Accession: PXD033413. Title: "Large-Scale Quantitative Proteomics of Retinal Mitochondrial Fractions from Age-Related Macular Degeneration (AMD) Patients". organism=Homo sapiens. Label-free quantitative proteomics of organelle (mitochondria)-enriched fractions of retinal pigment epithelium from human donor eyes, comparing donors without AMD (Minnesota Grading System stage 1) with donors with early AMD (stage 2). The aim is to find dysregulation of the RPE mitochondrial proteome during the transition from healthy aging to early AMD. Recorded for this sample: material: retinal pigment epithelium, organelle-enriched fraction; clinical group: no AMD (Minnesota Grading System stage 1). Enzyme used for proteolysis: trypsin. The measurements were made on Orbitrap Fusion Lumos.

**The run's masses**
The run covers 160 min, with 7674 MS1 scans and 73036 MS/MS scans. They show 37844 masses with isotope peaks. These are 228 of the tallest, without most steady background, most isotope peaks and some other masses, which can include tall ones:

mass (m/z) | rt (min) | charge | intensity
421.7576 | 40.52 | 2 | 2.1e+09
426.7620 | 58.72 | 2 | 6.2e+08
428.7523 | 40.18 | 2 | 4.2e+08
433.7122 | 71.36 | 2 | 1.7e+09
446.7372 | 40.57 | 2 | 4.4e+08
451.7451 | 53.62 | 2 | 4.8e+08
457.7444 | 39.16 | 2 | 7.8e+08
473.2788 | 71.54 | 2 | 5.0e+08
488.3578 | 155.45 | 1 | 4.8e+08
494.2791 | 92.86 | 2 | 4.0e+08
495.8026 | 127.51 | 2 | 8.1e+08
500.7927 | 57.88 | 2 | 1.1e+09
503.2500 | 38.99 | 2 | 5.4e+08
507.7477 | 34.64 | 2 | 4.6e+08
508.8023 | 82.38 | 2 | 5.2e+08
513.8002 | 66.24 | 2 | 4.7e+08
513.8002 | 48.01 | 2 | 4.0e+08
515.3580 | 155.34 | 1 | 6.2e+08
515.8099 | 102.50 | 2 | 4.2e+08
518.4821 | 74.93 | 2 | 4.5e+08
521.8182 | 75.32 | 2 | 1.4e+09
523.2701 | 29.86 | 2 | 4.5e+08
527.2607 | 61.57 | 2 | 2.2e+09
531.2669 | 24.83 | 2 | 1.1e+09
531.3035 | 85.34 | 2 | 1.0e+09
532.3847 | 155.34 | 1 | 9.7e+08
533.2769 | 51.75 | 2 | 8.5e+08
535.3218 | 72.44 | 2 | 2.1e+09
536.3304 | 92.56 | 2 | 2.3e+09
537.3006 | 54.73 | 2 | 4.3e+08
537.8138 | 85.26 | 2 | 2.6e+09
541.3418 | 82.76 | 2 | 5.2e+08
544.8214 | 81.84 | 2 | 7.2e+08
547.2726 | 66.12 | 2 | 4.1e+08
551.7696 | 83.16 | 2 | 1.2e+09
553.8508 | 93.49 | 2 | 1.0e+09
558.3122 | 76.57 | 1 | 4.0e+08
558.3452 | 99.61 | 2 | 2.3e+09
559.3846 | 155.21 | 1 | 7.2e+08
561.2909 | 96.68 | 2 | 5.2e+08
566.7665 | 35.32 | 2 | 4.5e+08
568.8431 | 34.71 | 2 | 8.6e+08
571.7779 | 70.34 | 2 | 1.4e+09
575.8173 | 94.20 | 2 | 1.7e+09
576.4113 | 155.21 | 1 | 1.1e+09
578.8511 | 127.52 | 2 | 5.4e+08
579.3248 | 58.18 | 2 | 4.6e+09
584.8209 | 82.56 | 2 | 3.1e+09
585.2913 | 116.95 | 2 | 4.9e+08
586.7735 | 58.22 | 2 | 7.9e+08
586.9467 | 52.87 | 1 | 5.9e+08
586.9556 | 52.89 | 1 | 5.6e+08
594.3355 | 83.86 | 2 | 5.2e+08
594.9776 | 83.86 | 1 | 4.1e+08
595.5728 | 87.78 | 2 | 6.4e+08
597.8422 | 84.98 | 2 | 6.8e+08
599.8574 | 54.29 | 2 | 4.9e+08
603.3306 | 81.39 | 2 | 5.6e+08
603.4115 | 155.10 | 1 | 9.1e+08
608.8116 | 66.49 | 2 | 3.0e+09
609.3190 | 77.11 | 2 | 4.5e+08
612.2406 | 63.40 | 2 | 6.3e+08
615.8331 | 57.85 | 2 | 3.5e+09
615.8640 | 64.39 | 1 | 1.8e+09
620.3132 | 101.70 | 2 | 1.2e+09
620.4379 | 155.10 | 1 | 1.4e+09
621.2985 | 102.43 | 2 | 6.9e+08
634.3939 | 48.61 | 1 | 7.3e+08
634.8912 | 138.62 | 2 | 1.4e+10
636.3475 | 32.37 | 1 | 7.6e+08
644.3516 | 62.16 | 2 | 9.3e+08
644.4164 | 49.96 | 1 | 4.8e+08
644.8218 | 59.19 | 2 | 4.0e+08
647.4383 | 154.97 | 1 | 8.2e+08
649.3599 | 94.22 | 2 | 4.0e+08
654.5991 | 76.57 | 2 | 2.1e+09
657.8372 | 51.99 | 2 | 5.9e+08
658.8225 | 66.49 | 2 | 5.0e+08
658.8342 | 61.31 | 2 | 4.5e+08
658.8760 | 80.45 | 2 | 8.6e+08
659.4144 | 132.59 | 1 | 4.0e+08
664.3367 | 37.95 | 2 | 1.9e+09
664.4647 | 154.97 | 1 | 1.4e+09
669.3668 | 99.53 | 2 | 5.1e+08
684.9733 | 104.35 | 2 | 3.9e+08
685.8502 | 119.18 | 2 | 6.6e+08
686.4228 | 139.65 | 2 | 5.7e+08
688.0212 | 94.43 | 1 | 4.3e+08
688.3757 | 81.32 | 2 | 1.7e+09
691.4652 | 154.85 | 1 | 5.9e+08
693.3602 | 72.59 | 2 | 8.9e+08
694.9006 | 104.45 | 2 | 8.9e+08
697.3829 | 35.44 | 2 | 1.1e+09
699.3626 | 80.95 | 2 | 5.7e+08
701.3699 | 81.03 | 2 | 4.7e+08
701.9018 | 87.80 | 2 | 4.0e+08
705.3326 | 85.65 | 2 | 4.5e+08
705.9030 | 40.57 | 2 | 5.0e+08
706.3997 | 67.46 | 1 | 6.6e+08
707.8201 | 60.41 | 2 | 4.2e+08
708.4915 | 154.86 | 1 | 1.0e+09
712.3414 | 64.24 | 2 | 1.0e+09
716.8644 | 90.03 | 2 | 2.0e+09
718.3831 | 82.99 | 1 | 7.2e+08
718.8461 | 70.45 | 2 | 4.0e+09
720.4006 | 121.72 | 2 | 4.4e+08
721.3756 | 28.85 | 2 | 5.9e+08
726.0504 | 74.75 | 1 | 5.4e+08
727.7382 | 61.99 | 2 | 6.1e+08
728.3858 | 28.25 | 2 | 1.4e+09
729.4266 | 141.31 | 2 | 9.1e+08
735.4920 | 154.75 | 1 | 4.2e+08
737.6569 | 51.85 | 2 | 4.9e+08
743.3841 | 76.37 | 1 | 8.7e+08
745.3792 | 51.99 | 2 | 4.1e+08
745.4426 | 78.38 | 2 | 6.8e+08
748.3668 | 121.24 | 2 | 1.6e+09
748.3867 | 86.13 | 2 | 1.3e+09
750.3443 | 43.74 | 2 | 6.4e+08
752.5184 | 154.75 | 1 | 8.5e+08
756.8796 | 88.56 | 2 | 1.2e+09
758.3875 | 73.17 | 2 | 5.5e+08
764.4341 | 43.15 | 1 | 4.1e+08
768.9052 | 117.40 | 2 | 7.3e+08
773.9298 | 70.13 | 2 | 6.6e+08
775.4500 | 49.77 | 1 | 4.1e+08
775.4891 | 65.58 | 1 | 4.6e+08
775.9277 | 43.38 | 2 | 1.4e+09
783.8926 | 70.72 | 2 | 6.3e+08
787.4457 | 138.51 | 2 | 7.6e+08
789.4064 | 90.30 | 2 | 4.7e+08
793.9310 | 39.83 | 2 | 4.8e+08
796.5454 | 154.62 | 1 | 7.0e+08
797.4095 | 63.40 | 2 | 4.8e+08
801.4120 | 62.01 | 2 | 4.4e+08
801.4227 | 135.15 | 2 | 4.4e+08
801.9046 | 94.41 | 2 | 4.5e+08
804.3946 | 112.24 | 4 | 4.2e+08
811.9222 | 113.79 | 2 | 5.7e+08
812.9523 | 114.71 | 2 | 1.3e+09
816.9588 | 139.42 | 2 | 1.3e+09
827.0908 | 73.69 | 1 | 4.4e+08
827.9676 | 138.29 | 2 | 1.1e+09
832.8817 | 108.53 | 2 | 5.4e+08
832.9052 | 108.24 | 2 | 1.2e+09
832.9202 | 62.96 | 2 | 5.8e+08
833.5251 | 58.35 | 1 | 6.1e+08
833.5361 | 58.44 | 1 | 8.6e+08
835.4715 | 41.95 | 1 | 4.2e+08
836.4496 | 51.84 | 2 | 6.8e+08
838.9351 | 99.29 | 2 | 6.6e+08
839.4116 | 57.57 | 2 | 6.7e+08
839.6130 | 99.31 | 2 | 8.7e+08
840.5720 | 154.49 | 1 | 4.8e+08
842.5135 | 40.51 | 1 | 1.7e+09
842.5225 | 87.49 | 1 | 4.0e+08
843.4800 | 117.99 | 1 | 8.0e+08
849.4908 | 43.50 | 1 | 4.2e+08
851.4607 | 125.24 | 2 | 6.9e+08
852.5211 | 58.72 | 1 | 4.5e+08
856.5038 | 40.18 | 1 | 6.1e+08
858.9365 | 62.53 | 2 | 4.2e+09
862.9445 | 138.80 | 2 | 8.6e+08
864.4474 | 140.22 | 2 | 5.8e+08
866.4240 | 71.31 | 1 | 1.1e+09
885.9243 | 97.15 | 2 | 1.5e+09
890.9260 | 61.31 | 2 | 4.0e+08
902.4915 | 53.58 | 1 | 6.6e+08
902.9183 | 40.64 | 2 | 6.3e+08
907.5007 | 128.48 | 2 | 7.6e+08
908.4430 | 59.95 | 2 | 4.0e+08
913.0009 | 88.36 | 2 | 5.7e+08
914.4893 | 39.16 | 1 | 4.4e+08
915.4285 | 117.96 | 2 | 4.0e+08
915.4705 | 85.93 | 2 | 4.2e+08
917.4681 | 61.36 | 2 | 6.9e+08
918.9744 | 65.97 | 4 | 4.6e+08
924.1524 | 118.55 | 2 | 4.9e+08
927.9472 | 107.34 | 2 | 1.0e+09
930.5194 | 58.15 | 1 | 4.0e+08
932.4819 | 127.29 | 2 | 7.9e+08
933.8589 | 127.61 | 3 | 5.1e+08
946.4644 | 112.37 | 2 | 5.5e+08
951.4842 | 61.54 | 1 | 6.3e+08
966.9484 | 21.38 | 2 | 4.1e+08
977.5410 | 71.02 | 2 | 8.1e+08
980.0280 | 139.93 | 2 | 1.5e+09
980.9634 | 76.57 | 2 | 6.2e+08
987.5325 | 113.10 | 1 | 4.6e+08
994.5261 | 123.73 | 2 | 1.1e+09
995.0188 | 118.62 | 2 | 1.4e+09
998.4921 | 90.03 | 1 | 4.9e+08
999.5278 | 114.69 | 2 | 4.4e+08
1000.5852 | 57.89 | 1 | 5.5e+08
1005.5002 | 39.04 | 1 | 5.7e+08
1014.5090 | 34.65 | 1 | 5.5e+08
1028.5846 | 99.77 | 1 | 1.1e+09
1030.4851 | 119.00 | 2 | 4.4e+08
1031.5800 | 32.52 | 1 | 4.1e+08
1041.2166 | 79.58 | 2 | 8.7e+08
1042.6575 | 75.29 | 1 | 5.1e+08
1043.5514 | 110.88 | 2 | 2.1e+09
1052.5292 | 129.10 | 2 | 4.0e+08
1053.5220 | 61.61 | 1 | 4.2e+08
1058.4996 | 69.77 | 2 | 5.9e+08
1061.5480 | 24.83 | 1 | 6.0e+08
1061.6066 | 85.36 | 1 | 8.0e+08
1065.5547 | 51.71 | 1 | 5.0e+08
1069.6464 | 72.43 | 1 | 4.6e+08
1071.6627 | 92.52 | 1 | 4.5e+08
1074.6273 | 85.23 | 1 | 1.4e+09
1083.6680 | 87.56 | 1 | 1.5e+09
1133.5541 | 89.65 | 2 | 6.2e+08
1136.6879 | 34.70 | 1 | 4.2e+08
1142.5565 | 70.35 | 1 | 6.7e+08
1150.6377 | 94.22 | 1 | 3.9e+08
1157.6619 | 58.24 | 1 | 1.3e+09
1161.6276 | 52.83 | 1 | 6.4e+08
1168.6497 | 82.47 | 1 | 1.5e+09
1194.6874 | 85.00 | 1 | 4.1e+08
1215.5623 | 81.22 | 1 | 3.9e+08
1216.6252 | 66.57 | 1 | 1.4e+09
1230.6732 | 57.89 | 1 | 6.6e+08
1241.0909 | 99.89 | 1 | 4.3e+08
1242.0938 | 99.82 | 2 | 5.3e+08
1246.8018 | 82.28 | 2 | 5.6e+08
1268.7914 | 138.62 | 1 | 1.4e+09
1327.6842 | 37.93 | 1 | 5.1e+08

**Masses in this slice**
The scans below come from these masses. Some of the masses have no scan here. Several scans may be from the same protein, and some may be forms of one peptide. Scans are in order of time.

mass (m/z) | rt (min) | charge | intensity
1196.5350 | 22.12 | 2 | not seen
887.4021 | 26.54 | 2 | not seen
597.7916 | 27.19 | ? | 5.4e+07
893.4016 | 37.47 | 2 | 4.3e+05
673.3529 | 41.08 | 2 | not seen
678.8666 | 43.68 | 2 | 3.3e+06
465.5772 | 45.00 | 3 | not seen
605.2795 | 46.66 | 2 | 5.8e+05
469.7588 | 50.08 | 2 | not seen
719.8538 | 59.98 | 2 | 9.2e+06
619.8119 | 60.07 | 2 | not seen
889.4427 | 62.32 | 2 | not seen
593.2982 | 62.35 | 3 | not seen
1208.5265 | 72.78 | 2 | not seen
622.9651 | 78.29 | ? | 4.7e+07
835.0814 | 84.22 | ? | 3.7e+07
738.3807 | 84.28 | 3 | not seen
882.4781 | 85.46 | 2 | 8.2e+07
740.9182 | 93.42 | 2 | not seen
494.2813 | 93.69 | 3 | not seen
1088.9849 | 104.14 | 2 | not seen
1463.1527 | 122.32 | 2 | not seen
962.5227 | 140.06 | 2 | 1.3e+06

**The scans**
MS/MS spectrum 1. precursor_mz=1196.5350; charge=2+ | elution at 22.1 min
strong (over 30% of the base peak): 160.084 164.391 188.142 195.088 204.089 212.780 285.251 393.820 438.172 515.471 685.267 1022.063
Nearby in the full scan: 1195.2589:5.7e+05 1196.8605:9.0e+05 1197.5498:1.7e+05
Match: GHQDPSQATGTTGSSVSC(+57.02)TEEKK
How sure: 0.60
From: Protein FAM210B, mitochondrial (FAM210B, Q96KR6), if the peptide is right
Labelled peaks:
b2 195.088
b4 438.172

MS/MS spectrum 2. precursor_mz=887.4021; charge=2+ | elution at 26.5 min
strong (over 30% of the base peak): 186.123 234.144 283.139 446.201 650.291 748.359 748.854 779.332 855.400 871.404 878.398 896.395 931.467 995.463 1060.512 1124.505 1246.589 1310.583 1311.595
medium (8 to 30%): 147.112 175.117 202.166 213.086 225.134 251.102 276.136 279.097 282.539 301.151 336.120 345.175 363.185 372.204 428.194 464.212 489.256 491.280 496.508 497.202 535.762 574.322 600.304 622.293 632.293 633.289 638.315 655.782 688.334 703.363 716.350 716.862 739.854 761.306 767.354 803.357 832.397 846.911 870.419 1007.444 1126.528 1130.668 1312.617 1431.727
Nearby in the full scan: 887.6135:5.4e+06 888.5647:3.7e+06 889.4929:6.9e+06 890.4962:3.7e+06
Match: YDGKWEVEEM(+15.99)KESK
How sure: 0.99
From: Calnexin (CANX, P27824)
Labelled peaks:
y1 147.112
int. GK 186.123
y2 234.144
a2 251.102
int. M(+15.99)K 276.136
b2 279.097
int. DGK 301.151
b3 336.120
y3-H2O 345.175
y3 363.185
int. GKW 372.204
b4-H2O 446.201
b4 464.212
y4 491.280
a5 622.293
y5 638.315
b5 650.291
y6-CH4SO 703.363
y12(2+) 748.359
y12(2+) M+1 748.854
y6 767.354
b6 779.332
y7-CH4SO 832.397
parent-CH4SO(2+) 855.400
b7 878.398
y7 896.395
y8-CH4SO 931.467
y8 995.463
b8 1007.444
y9-CH4SO 1060.512
y9 1124.505
y10-CH4SO 1246.589
y10 1310.583
y10 M+1 1311.595

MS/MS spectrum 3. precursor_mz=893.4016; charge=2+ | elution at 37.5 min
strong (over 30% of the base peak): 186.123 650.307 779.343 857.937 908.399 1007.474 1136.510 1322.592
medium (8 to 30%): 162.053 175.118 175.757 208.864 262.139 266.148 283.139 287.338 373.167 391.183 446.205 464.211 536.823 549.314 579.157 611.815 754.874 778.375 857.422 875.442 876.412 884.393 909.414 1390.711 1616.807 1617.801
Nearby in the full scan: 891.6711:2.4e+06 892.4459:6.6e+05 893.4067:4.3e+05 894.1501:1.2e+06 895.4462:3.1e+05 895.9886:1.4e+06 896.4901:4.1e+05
Match: YDGKWEVEEMKES(+27.99)K
How sure: 0.40
From: Calnexin (CANX, P27824), if the peptide is right
Labelled peaks:
int. GK 186.123
y2 262.139
y3-H2O 373.167
y3 391.183
b4-H2O 446.205
b4 464.211
y5 650.307
b6 779.343
parent-H2O(2+) 884.393
y7 908.399
y8 1007.474
b9 1136.510
y10 1322.592

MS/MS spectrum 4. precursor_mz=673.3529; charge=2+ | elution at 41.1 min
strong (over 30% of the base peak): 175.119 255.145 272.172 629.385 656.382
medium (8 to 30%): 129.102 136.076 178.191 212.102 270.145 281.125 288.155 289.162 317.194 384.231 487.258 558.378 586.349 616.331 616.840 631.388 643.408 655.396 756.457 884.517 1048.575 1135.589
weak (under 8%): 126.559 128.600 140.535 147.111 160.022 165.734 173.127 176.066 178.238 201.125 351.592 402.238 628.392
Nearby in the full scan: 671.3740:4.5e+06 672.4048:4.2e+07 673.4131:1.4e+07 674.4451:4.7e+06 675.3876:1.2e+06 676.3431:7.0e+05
Match: NPSYQGIWKPR
How sure: 0.99
From: Calnexin (CANX, P27824)
Labelled peaks:
Imm-Y 136.076
y1 175.119
b2 212.102
y2-NH3 255.145
y2 272.172
b3-H2O 281.125
y4 586.349
y10(2+) 616.331
y6 756.457
y7 884.517

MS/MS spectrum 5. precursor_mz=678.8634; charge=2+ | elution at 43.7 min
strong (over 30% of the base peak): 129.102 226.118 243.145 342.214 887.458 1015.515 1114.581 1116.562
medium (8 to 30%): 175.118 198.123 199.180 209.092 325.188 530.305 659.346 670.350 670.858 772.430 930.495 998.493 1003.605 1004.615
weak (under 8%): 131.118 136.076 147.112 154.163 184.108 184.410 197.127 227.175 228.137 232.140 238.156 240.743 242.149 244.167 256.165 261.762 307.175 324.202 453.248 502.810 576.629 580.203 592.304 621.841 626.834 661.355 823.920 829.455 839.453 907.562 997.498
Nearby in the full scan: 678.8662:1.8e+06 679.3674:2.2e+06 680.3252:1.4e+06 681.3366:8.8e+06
Match: NKVQDLENQLR
How sure: 0.99
From: PTB domain-containing engulfment adapter protein 1 (GULP1, Q9UBP9)
Labelled peaks:
y1 175.118
b2-NH3 226.118
int. QL 242.149
b2 243.145
b3-H2O 324.202
b3-NH3 325.188
b3 342.214
b4-NH3 453.248
y4 530.305
y10(2+) 621.841
y5 659.346
parent-NH3(2+) 670.350
y6 772.430
y7 887.458
y8-H2O 997.498
y8-NH3 998.493
y8 1015.515
y9 1114.581

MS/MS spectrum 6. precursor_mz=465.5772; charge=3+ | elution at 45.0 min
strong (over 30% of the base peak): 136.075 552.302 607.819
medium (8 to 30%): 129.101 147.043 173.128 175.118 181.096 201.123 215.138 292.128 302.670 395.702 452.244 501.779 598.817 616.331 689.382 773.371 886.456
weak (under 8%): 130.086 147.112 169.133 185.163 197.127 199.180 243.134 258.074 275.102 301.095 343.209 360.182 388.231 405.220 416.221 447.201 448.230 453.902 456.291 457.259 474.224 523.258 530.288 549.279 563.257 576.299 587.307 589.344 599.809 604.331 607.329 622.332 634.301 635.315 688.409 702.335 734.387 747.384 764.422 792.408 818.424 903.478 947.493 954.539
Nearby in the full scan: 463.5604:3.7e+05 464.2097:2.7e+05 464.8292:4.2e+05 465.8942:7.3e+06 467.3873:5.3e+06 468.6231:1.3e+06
Match: YQTVIADIC(+57.02)RR
How sure: 0.99
From: Squalene synthase (FDFT1, P37268)
Labelled peaks:
Imm-Y 136.075
int. TV-CO 173.128
y1 175.118
int. TV 201.123
b2-NH3 275.102
b2 292.128
y4(2+) 302.670
y5(2+) 360.182
y6(2+) 395.702
y7(2+) 452.244
y3-NH3 474.224
y8(2+) 501.779
y9(2+) 552.302
y4-NH3 587.307
y4 604.331
y10-H2O(2+) 607.329
y10-NH3(2+) 607.819
y10(2+) 616.331
y5-NH3 702.335
b8-H2O 886.456
y7 903.478

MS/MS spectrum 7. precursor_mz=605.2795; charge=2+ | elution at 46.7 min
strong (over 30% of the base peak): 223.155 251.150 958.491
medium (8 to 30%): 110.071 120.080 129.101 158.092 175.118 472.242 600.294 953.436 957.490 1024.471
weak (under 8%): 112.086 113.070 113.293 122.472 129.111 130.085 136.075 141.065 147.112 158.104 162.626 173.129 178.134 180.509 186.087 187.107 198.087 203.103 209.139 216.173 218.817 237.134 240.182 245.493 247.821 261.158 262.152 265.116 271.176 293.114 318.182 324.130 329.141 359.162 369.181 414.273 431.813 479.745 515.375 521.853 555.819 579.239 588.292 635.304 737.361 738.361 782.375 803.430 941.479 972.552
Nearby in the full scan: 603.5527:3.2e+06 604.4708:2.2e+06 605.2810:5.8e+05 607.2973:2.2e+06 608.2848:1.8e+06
Match: NAAGNFYIN(-17.03)DK
How sure: 0.75
From: Delta-1-pyrroline-5-carboxylate dehydrogenase, mitochondrial (ALDH4A1, P30038), if the peptide is right
Labelled peaks:
Imm-F 120.080
y1-H2O 129.101
y1-NH3 130.085
Imm-Y 136.075
y1 147.112
a2 158.092
b2 186.087
y3 359.162
y4 472.242
y5 635.304
y6 782.375
y8 953.436
y9 1024.471

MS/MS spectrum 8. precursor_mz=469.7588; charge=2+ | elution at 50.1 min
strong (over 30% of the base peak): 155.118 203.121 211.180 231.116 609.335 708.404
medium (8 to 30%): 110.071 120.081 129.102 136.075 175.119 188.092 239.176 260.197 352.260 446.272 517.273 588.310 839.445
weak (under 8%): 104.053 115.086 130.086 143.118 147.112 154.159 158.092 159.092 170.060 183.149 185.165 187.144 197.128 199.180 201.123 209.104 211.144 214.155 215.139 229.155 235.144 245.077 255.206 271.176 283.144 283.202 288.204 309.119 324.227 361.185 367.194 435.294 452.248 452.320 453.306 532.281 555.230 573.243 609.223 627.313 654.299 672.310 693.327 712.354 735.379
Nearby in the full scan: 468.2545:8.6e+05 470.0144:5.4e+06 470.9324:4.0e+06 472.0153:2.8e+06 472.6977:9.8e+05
Match: VMVYSALR
How sure: 0.99
From: Gamma-secretase subunit APH-1A (APH1A, Q96BI3)
Labelled peaks:
Imm-M 104.053
Imm-Y 136.075
y1-NH3 158.092
y1 175.119
a2 203.121
b2 231.116
y2-NH3 271.176
y2 288.204
y4 446.272
y5 609.335
y6 708.404
y7 839.445

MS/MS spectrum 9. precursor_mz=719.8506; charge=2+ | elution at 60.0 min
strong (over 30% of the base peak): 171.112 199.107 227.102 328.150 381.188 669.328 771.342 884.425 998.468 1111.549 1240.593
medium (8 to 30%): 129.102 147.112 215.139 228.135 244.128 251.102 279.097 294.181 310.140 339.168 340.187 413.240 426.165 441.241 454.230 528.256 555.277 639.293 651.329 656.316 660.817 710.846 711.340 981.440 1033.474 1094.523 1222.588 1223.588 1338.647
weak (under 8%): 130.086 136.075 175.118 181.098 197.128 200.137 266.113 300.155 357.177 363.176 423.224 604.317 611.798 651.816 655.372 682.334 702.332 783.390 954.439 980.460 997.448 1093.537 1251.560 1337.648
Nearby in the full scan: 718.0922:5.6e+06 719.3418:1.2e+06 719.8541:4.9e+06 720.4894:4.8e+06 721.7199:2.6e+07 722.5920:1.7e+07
Match: TPELNLDQFHD(-18.01)K
How sure: 0.90
From: Calnexin (CANX, P27824)
Labelled peaks:
y1-H2O 129.102
y1-NH3 130.086
y1 147.112
a2 171.112
b2-H2O 181.098
b2 199.107
int. LN-CO 200.137
y2-NH3 227.102
int. LN 228.135
y2 244.128
a3 300.155
b3-H2O 310.140
b3 328.150
int. ELN-H2O 339.168
int. PEL 340.187
int. ELN 357.177
y3-H2O 363.176
y3 381.188
b4-H2O 423.224
int. PELN 454.230
y4 528.256
b5 555.277
y10-H2O(2+) 611.798
y5-NH3 639.293
b6-NH3 651.329
y5 656.316
y11-NH3(2+) 660.817
y11(2+) 669.328
parent-H2O(2+) 710.846
parent-NH3(2+) 711.340
y6 771.342
b7 783.390
y7 884.425
y8-H2O 980.460
y8-NH3 981.440
y8 998.468
y9-H2O 1093.537
y9-NH3 1094.523
y9 1111.549
y10-H2O 1222.588
y10-H2O M+1 1223.588
y10 1240.593
y11 1337.648
y11 M+1 1338.647

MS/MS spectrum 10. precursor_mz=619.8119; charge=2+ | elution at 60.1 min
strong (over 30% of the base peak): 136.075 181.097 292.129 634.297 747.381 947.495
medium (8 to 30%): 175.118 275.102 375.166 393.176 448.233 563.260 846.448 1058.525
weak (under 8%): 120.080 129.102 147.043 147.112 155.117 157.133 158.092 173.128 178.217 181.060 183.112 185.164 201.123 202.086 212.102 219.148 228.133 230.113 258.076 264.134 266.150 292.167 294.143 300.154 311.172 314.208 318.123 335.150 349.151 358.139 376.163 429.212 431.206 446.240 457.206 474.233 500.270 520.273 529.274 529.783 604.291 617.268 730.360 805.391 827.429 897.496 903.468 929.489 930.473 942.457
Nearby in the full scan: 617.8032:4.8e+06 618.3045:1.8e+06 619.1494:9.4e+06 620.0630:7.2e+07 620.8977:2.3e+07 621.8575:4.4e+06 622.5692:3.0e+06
Compared with scan 6, this peptide measures about 156.10 Da lighter. Shared peaks include scan 6's b2 and y1. Shifted by that mass: that scan's y4 to 448.233 (y3 here), y7 to 747.381 (y6 here).
Match: YQTVIADIC(+57.02)R
How sure: 0.99
From: Squalene synthase (FDFT1, P37268)
Labelled peaks:
Imm-Y 136.075
y1-NH3 158.092
int. TV-CO 173.128
y1 175.118
int. TV-H2O 183.112
int. TV 201.123
int. QT-H2O 212.102
int. QT 230.113
a2 264.134
b2-NH3 275.102
b2 292.129
int. IAD 300.154
int. TVI 314.208
y2-NH3 318.123
y2 335.150
b3-H2O 375.166
b3 393.176
y3-NH3 431.206
y3 448.233
b4-H2O 474.233
y9-H2O(2+) 529.274
y4 563.260
y5-NH3 617.268
y5 634.297
y6-NH3 730.360
y6 747.381
y7 846.448
y8-H2O 929.489
y8-NH3 930.473
y8 947.495
y9-NH3 1058.525

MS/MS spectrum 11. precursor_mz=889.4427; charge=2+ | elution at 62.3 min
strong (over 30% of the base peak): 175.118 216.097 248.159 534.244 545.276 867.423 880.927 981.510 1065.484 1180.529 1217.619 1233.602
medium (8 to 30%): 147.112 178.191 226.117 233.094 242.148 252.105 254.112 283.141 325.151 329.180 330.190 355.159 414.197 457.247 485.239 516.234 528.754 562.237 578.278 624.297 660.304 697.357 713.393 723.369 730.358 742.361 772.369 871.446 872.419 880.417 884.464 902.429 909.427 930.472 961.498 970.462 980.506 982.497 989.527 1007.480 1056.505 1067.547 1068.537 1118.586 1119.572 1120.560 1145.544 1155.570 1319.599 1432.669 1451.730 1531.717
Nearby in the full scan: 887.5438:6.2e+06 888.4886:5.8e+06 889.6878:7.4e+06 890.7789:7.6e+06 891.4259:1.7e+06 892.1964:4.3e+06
Match: TNIIRDYLEDQQGGR
How sure: 0.99
From: Squalene synthase (FDFT1, P37268)
Labelled peaks:
y1 175.118
b2 216.097
b3 329.180
y5 545.276
y6 660.304
b6 713.393
parent-NH3(2+) 880.927
y8 902.429
b8 989.527
y9 1065.484
b9 1118.586
y10 1180.529
b10 1233.602
y11-NH3 1319.599
y12-NH3 1432.669

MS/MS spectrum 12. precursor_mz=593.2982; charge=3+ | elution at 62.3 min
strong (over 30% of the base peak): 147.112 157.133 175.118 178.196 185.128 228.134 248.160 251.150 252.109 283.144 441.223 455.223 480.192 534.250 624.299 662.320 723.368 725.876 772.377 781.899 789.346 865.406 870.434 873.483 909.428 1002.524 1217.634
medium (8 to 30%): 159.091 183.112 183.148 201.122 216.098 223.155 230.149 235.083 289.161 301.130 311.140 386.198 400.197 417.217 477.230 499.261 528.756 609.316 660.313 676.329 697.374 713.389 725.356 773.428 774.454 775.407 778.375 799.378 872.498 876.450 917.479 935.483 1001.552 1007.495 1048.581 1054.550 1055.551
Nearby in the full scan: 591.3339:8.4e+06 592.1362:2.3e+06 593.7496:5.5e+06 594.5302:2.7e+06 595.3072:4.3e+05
Same neutral mass as scan 11, at another charge and at about the same time. Recurring here: scan 11's b2, b6, y1 and y6.
Match: TNIIRDYLEDQQGGR
How sure: 0.90
From: Squalene synthase (FDFT1, P37268)
Labelled peaks:
y1 175.118
b2 216.098
y3 289.161
y4-NH3 400.197
y4 417.217
y6 660.313
b6 713.389
y12(2+) 725.356
y13(2+) 781.899
y7 789.346
b7 876.450

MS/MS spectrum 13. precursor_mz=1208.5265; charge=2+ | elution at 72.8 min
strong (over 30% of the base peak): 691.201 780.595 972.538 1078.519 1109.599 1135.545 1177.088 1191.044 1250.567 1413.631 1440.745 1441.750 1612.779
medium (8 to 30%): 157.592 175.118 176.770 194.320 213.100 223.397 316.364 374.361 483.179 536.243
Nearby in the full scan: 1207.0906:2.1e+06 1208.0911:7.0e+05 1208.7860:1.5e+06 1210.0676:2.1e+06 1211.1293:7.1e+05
Match: DDTDDEIAKYDGKWEVEEMK
How sure: 0.90
From: Calnexin (CANX, P27824)
Labelled peaks:
y4 536.243
b6 691.201
y8 1078.519
y9 1135.545
y10 1250.567
y11 1413.631
y13 1612.779

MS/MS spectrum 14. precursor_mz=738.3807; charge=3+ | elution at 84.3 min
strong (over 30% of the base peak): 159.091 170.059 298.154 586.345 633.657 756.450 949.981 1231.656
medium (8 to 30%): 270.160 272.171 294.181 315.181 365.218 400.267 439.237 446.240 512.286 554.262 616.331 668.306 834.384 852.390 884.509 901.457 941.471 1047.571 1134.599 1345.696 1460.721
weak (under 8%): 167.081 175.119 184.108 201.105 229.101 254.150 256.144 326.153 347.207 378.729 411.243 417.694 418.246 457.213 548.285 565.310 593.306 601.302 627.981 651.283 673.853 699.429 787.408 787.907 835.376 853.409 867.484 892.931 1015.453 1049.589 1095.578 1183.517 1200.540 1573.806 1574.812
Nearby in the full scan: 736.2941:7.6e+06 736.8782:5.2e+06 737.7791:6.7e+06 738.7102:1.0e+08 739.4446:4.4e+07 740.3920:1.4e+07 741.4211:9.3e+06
Compared with scan 4, the neutral mass is about 867.43 Da heavier. Recurring here: that scan's y1, y2, y4, y6, y7 and y10(2+).
Match: WKPPMIDNPSYQGIWKPR
How sure: 0.99
From: Calnexin (CANX, P27824)
Labelled peaks:
Imm-W 159.091
y1 175.119
int. PM-CO 201.105
int. PM 229.101
y2 272.171
b2-NH3 298.154
b2 315.181
int. PPM 326.153
y6(2+) 378.729
y3 400.267
int. PPMI 439.237
int. PMID 457.213
int. PPMID 554.262
y4 586.345
y15(3+) 601.302
y10(2+) 616.331
y16(3+) 633.657
int. PPMIDN 668.306
y5 699.429
y6 756.450
y13(2+) 787.408
y13(2+) M+1 787.907
y7-NH3 867.484
y7 884.509
y15(2+) 901.457
y16-NH3(2+) 941.471
y16(2+) 949.981
y8 1047.571
y9 1134.599
y10 1231.656
y11 1345.696
y12 1460.721
y13 1573.806
y13 M+1 1574.812

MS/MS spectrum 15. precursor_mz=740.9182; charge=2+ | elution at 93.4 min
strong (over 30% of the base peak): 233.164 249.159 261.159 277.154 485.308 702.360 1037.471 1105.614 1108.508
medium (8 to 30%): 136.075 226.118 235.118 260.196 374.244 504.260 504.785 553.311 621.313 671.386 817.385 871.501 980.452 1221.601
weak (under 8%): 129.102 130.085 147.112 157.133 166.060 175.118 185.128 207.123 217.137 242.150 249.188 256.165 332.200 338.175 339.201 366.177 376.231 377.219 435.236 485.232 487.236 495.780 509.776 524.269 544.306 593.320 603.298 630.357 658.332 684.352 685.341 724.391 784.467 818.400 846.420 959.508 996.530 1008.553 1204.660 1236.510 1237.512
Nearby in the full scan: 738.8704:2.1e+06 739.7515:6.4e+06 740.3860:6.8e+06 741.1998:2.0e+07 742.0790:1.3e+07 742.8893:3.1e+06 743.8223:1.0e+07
Match: LYVPHSLWPQIK
How sure: 0.99
From: Delta-1-pyrroline-5-carboxylate dehydrogenase, mitochondrial (ALDH4A1, P30038)
Labelled peaks:
y1-H2O 129.102
y1-NH3 130.085
Imm-Y 136.075
y1 147.112
a2 249.159
y2 260.196
b2 277.154
int. PQI 339.201
int. PHSL 435.236
y4 485.308
y8-H2O(2+) 495.780
y8(2+) 504.785
y9-H2O(2+) 544.306
y9(2+) 553.311
int. PHSLW 621.313
y5 671.386
y6 784.467
y7 871.501
b8 996.530
y8 1008.553
y9 1105.614

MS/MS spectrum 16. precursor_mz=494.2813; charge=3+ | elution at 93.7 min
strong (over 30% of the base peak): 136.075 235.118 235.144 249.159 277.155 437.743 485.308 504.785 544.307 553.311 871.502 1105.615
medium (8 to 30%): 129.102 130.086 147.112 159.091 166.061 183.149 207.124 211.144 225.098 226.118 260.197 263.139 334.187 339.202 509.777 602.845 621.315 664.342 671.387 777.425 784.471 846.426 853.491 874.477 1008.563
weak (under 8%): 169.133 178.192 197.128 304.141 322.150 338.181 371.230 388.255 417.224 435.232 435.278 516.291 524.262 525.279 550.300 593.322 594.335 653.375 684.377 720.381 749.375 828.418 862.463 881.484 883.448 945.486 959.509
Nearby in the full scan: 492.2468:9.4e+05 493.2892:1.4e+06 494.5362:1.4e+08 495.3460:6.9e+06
Same neutral mass as scan 15, in a different charge state and at about the same time. Recurring here: scan 15's y4, y5, y6, y7, y8, y8(2+), y9 and y9(2+).
Match: LYVPHSLWPQIK
How sure: 0.99
From: Delta-1-pyrroline-5-carboxylate dehydrogenase, mitochondrial (ALDH4A1, P30038)
Labelled peaks:
y1-H2O 129.102
y1-NH3 130.086
Imm-Y 136.075
y1 147.112
Imm-W 159.091
int. VP-CO 169.133
int. VP 197.128
int. PH-CO 207.124
int. HS 225.098
int. PQ 226.118
int. PH 235.118
int. YV-CO 235.144
a2 249.159
y2 260.197
int. YV 263.139
b2 277.155
int. PHS-H2O 304.141
int. PHS 322.150
int. VPH 334.187
int. HSL 338.181
int. PQI 339.202
y3-NH3 371.230
y3 388.255
int. PHSL 435.232
y4 485.308
y8(2+) 504.785
int. HSLW 524.262
int. LWPQ 525.279
y9-H2O(2+) 544.307
y9(2+) 553.311
y10-NH3(2+) 594.335
y10(2+) 602.845
int. PHSLW 621.315
y5 671.387
y11(2+) 684.377
y6 784.471
y7-H2O 853.491
y7 871.502
y8 1008.563
y9 1105.615

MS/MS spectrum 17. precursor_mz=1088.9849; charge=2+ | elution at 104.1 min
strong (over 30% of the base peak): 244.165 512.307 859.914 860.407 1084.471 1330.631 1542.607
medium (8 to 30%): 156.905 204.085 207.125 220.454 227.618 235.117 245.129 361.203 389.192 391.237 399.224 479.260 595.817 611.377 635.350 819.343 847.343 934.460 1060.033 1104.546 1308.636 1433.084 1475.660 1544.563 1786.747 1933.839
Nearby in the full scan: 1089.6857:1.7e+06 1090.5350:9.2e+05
Match: C(+39.99)LSDPGPHPEPGEGEPFFPK
How sure: 0.35
From: Sodium/hydrogen exchanger 1 (SLC9A1, P19634), if the peptide is right
Labelled peaks:
int. PH-CO 207.125
int. PH 235.117
y2 244.165
int. PF 245.129
int. PGPH 389.192
y3 391.237
y5 635.350
a8 819.343
b8 847.343
y16(2+) 859.914
y10 1104.546
y12 1330.631
b15 1542.607
b17 1786.747
b18 1933.839

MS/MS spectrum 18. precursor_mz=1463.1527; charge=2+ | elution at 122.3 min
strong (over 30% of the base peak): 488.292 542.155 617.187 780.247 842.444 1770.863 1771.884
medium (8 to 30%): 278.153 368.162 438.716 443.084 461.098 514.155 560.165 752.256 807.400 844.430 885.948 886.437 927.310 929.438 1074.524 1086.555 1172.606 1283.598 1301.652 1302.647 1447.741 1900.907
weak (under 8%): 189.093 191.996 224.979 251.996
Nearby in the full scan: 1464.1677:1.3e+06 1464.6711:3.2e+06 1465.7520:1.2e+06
Match: C(+39.99)DDSVGYFVEPC(+57.02)IVESKDPQEPIMK
How sure: 0.35
From: Delta-1-pyrroline-5-carboxylate dehydrogenase, mitochondrial (ALDH4A1, P30038), if the peptide is right
Labelled peaks:
y2 278.153
int. GYF 368.162
b4-H2O 443.084
b4 461.098
y4 488.292
b5-H2O 542.155
b5 560.165
b6 617.187
a7 752.256
b7 780.247
y7 842.444
y15(2+) 885.948
b8 927.310
y10 1172.606
y11 1301.652
y11 M+1 1302.647
y15 1770.863

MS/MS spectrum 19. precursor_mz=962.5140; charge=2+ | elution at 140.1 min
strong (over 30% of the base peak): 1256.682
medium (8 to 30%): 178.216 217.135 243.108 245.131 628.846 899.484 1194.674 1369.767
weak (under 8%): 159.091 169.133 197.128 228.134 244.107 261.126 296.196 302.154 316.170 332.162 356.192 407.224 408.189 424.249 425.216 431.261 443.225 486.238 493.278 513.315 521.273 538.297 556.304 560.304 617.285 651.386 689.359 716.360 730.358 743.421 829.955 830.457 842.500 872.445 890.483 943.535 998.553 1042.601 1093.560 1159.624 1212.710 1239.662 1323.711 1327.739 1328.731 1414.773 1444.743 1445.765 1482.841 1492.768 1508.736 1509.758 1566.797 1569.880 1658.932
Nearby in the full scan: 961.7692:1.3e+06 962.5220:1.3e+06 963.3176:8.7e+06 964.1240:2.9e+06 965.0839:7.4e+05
Match: LMLGWEPVVPLEEGLNK
How sure: 0.99
From: UDP-glucuronic acid decarboxylase 1 (UXS1, Q8NBZ7)
Labelled peaks:
Imm-W 159.091
a2 217.135
b2 245.131
int. PVV 296.196
int. MLG 302.154
y4 431.261
int. LGWE 486.238
y5 560.304
b6 730.358
y8 899.484
y9 998.553
y11 1194.674
y12 1323.711
y13-NH3 1492.768
Probably mixed in: NQLSLLPPYIC(+57.02)QLPLR (2+), giving b2 243.108, b3 356.192, b4 443.225, y9 1159.624, y10 1256.682, y11 1369.767, y12 1482.841, y13 1569.880

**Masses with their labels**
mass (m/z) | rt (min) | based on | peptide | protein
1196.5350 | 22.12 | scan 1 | GHQDPSQATGTTGSSVSC(+57.02)TEEKK (uncertain) | FAM210B, if the peptide is right
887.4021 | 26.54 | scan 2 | YDGKWEVEEM(+15.99)KESK | CANX
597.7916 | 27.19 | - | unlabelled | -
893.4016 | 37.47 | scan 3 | YDGKWEVEEMKES(+27.99)K (only a guess) | CANX, if the peptide is right
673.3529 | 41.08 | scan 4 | NPSYQGIWKPR | CANX
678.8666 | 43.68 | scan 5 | NKVQDLENQLR | GULP1
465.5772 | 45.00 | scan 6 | YQTVIADIC(+57.02)RR | FDFT1
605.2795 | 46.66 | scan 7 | NAAGNFYIN(-17.03)DK (uncertain) | ALDH4A1, if the peptide is right
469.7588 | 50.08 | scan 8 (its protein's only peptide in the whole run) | VMVYSALR | APH1A (rests on one peptide)
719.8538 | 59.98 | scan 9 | TPELNLDQFHD(-18.01)K | CANX
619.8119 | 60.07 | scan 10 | YQTVIADIC(+57.02)R | FDFT1
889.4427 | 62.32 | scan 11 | TNIIRDYLEDQQGGR | FDFT1
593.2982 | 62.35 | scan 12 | TNIIRDYLEDQQGGR | FDFT1
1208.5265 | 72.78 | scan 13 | DDTDDEIAKYDGKWEVEEMK | CANX
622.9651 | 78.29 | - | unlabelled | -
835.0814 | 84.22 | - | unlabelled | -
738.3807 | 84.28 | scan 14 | WKPPMIDNPSYQGIWKPR | CANX
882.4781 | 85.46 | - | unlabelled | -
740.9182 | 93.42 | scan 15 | LYVPHSLWPQIK | ALDH4A1
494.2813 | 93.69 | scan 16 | LYVPHSLWPQIK | ALDH4A1
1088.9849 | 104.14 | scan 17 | C(+39.99)LSDPGPHPEPGEGEPFFPK (only a guess) | SLC9A1, if the peptide is right
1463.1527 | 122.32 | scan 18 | C(+39.99)DDSVGYFVEPC(+57.02)IVESKDPQEPIMK (only a guess) | ALDH4A1, if the peptide is right
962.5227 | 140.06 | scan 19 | LMLGWEPVVPLEEGLNK | UXS1

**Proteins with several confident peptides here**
- Scans 2, 4, 9, 13 and 14: 5 peptides of Calnexin (CANX, P27824). These scans cover residues 91-113, 171-182 and 383-400 of its 592 residues. Scan 3 may belong here too.
- Scans 6, 10, 11 and 12: 3 peptides of Squalene synthase (FDFT1, P37268). These scans cover residues 139-149 and 214-228 of its 417 residues.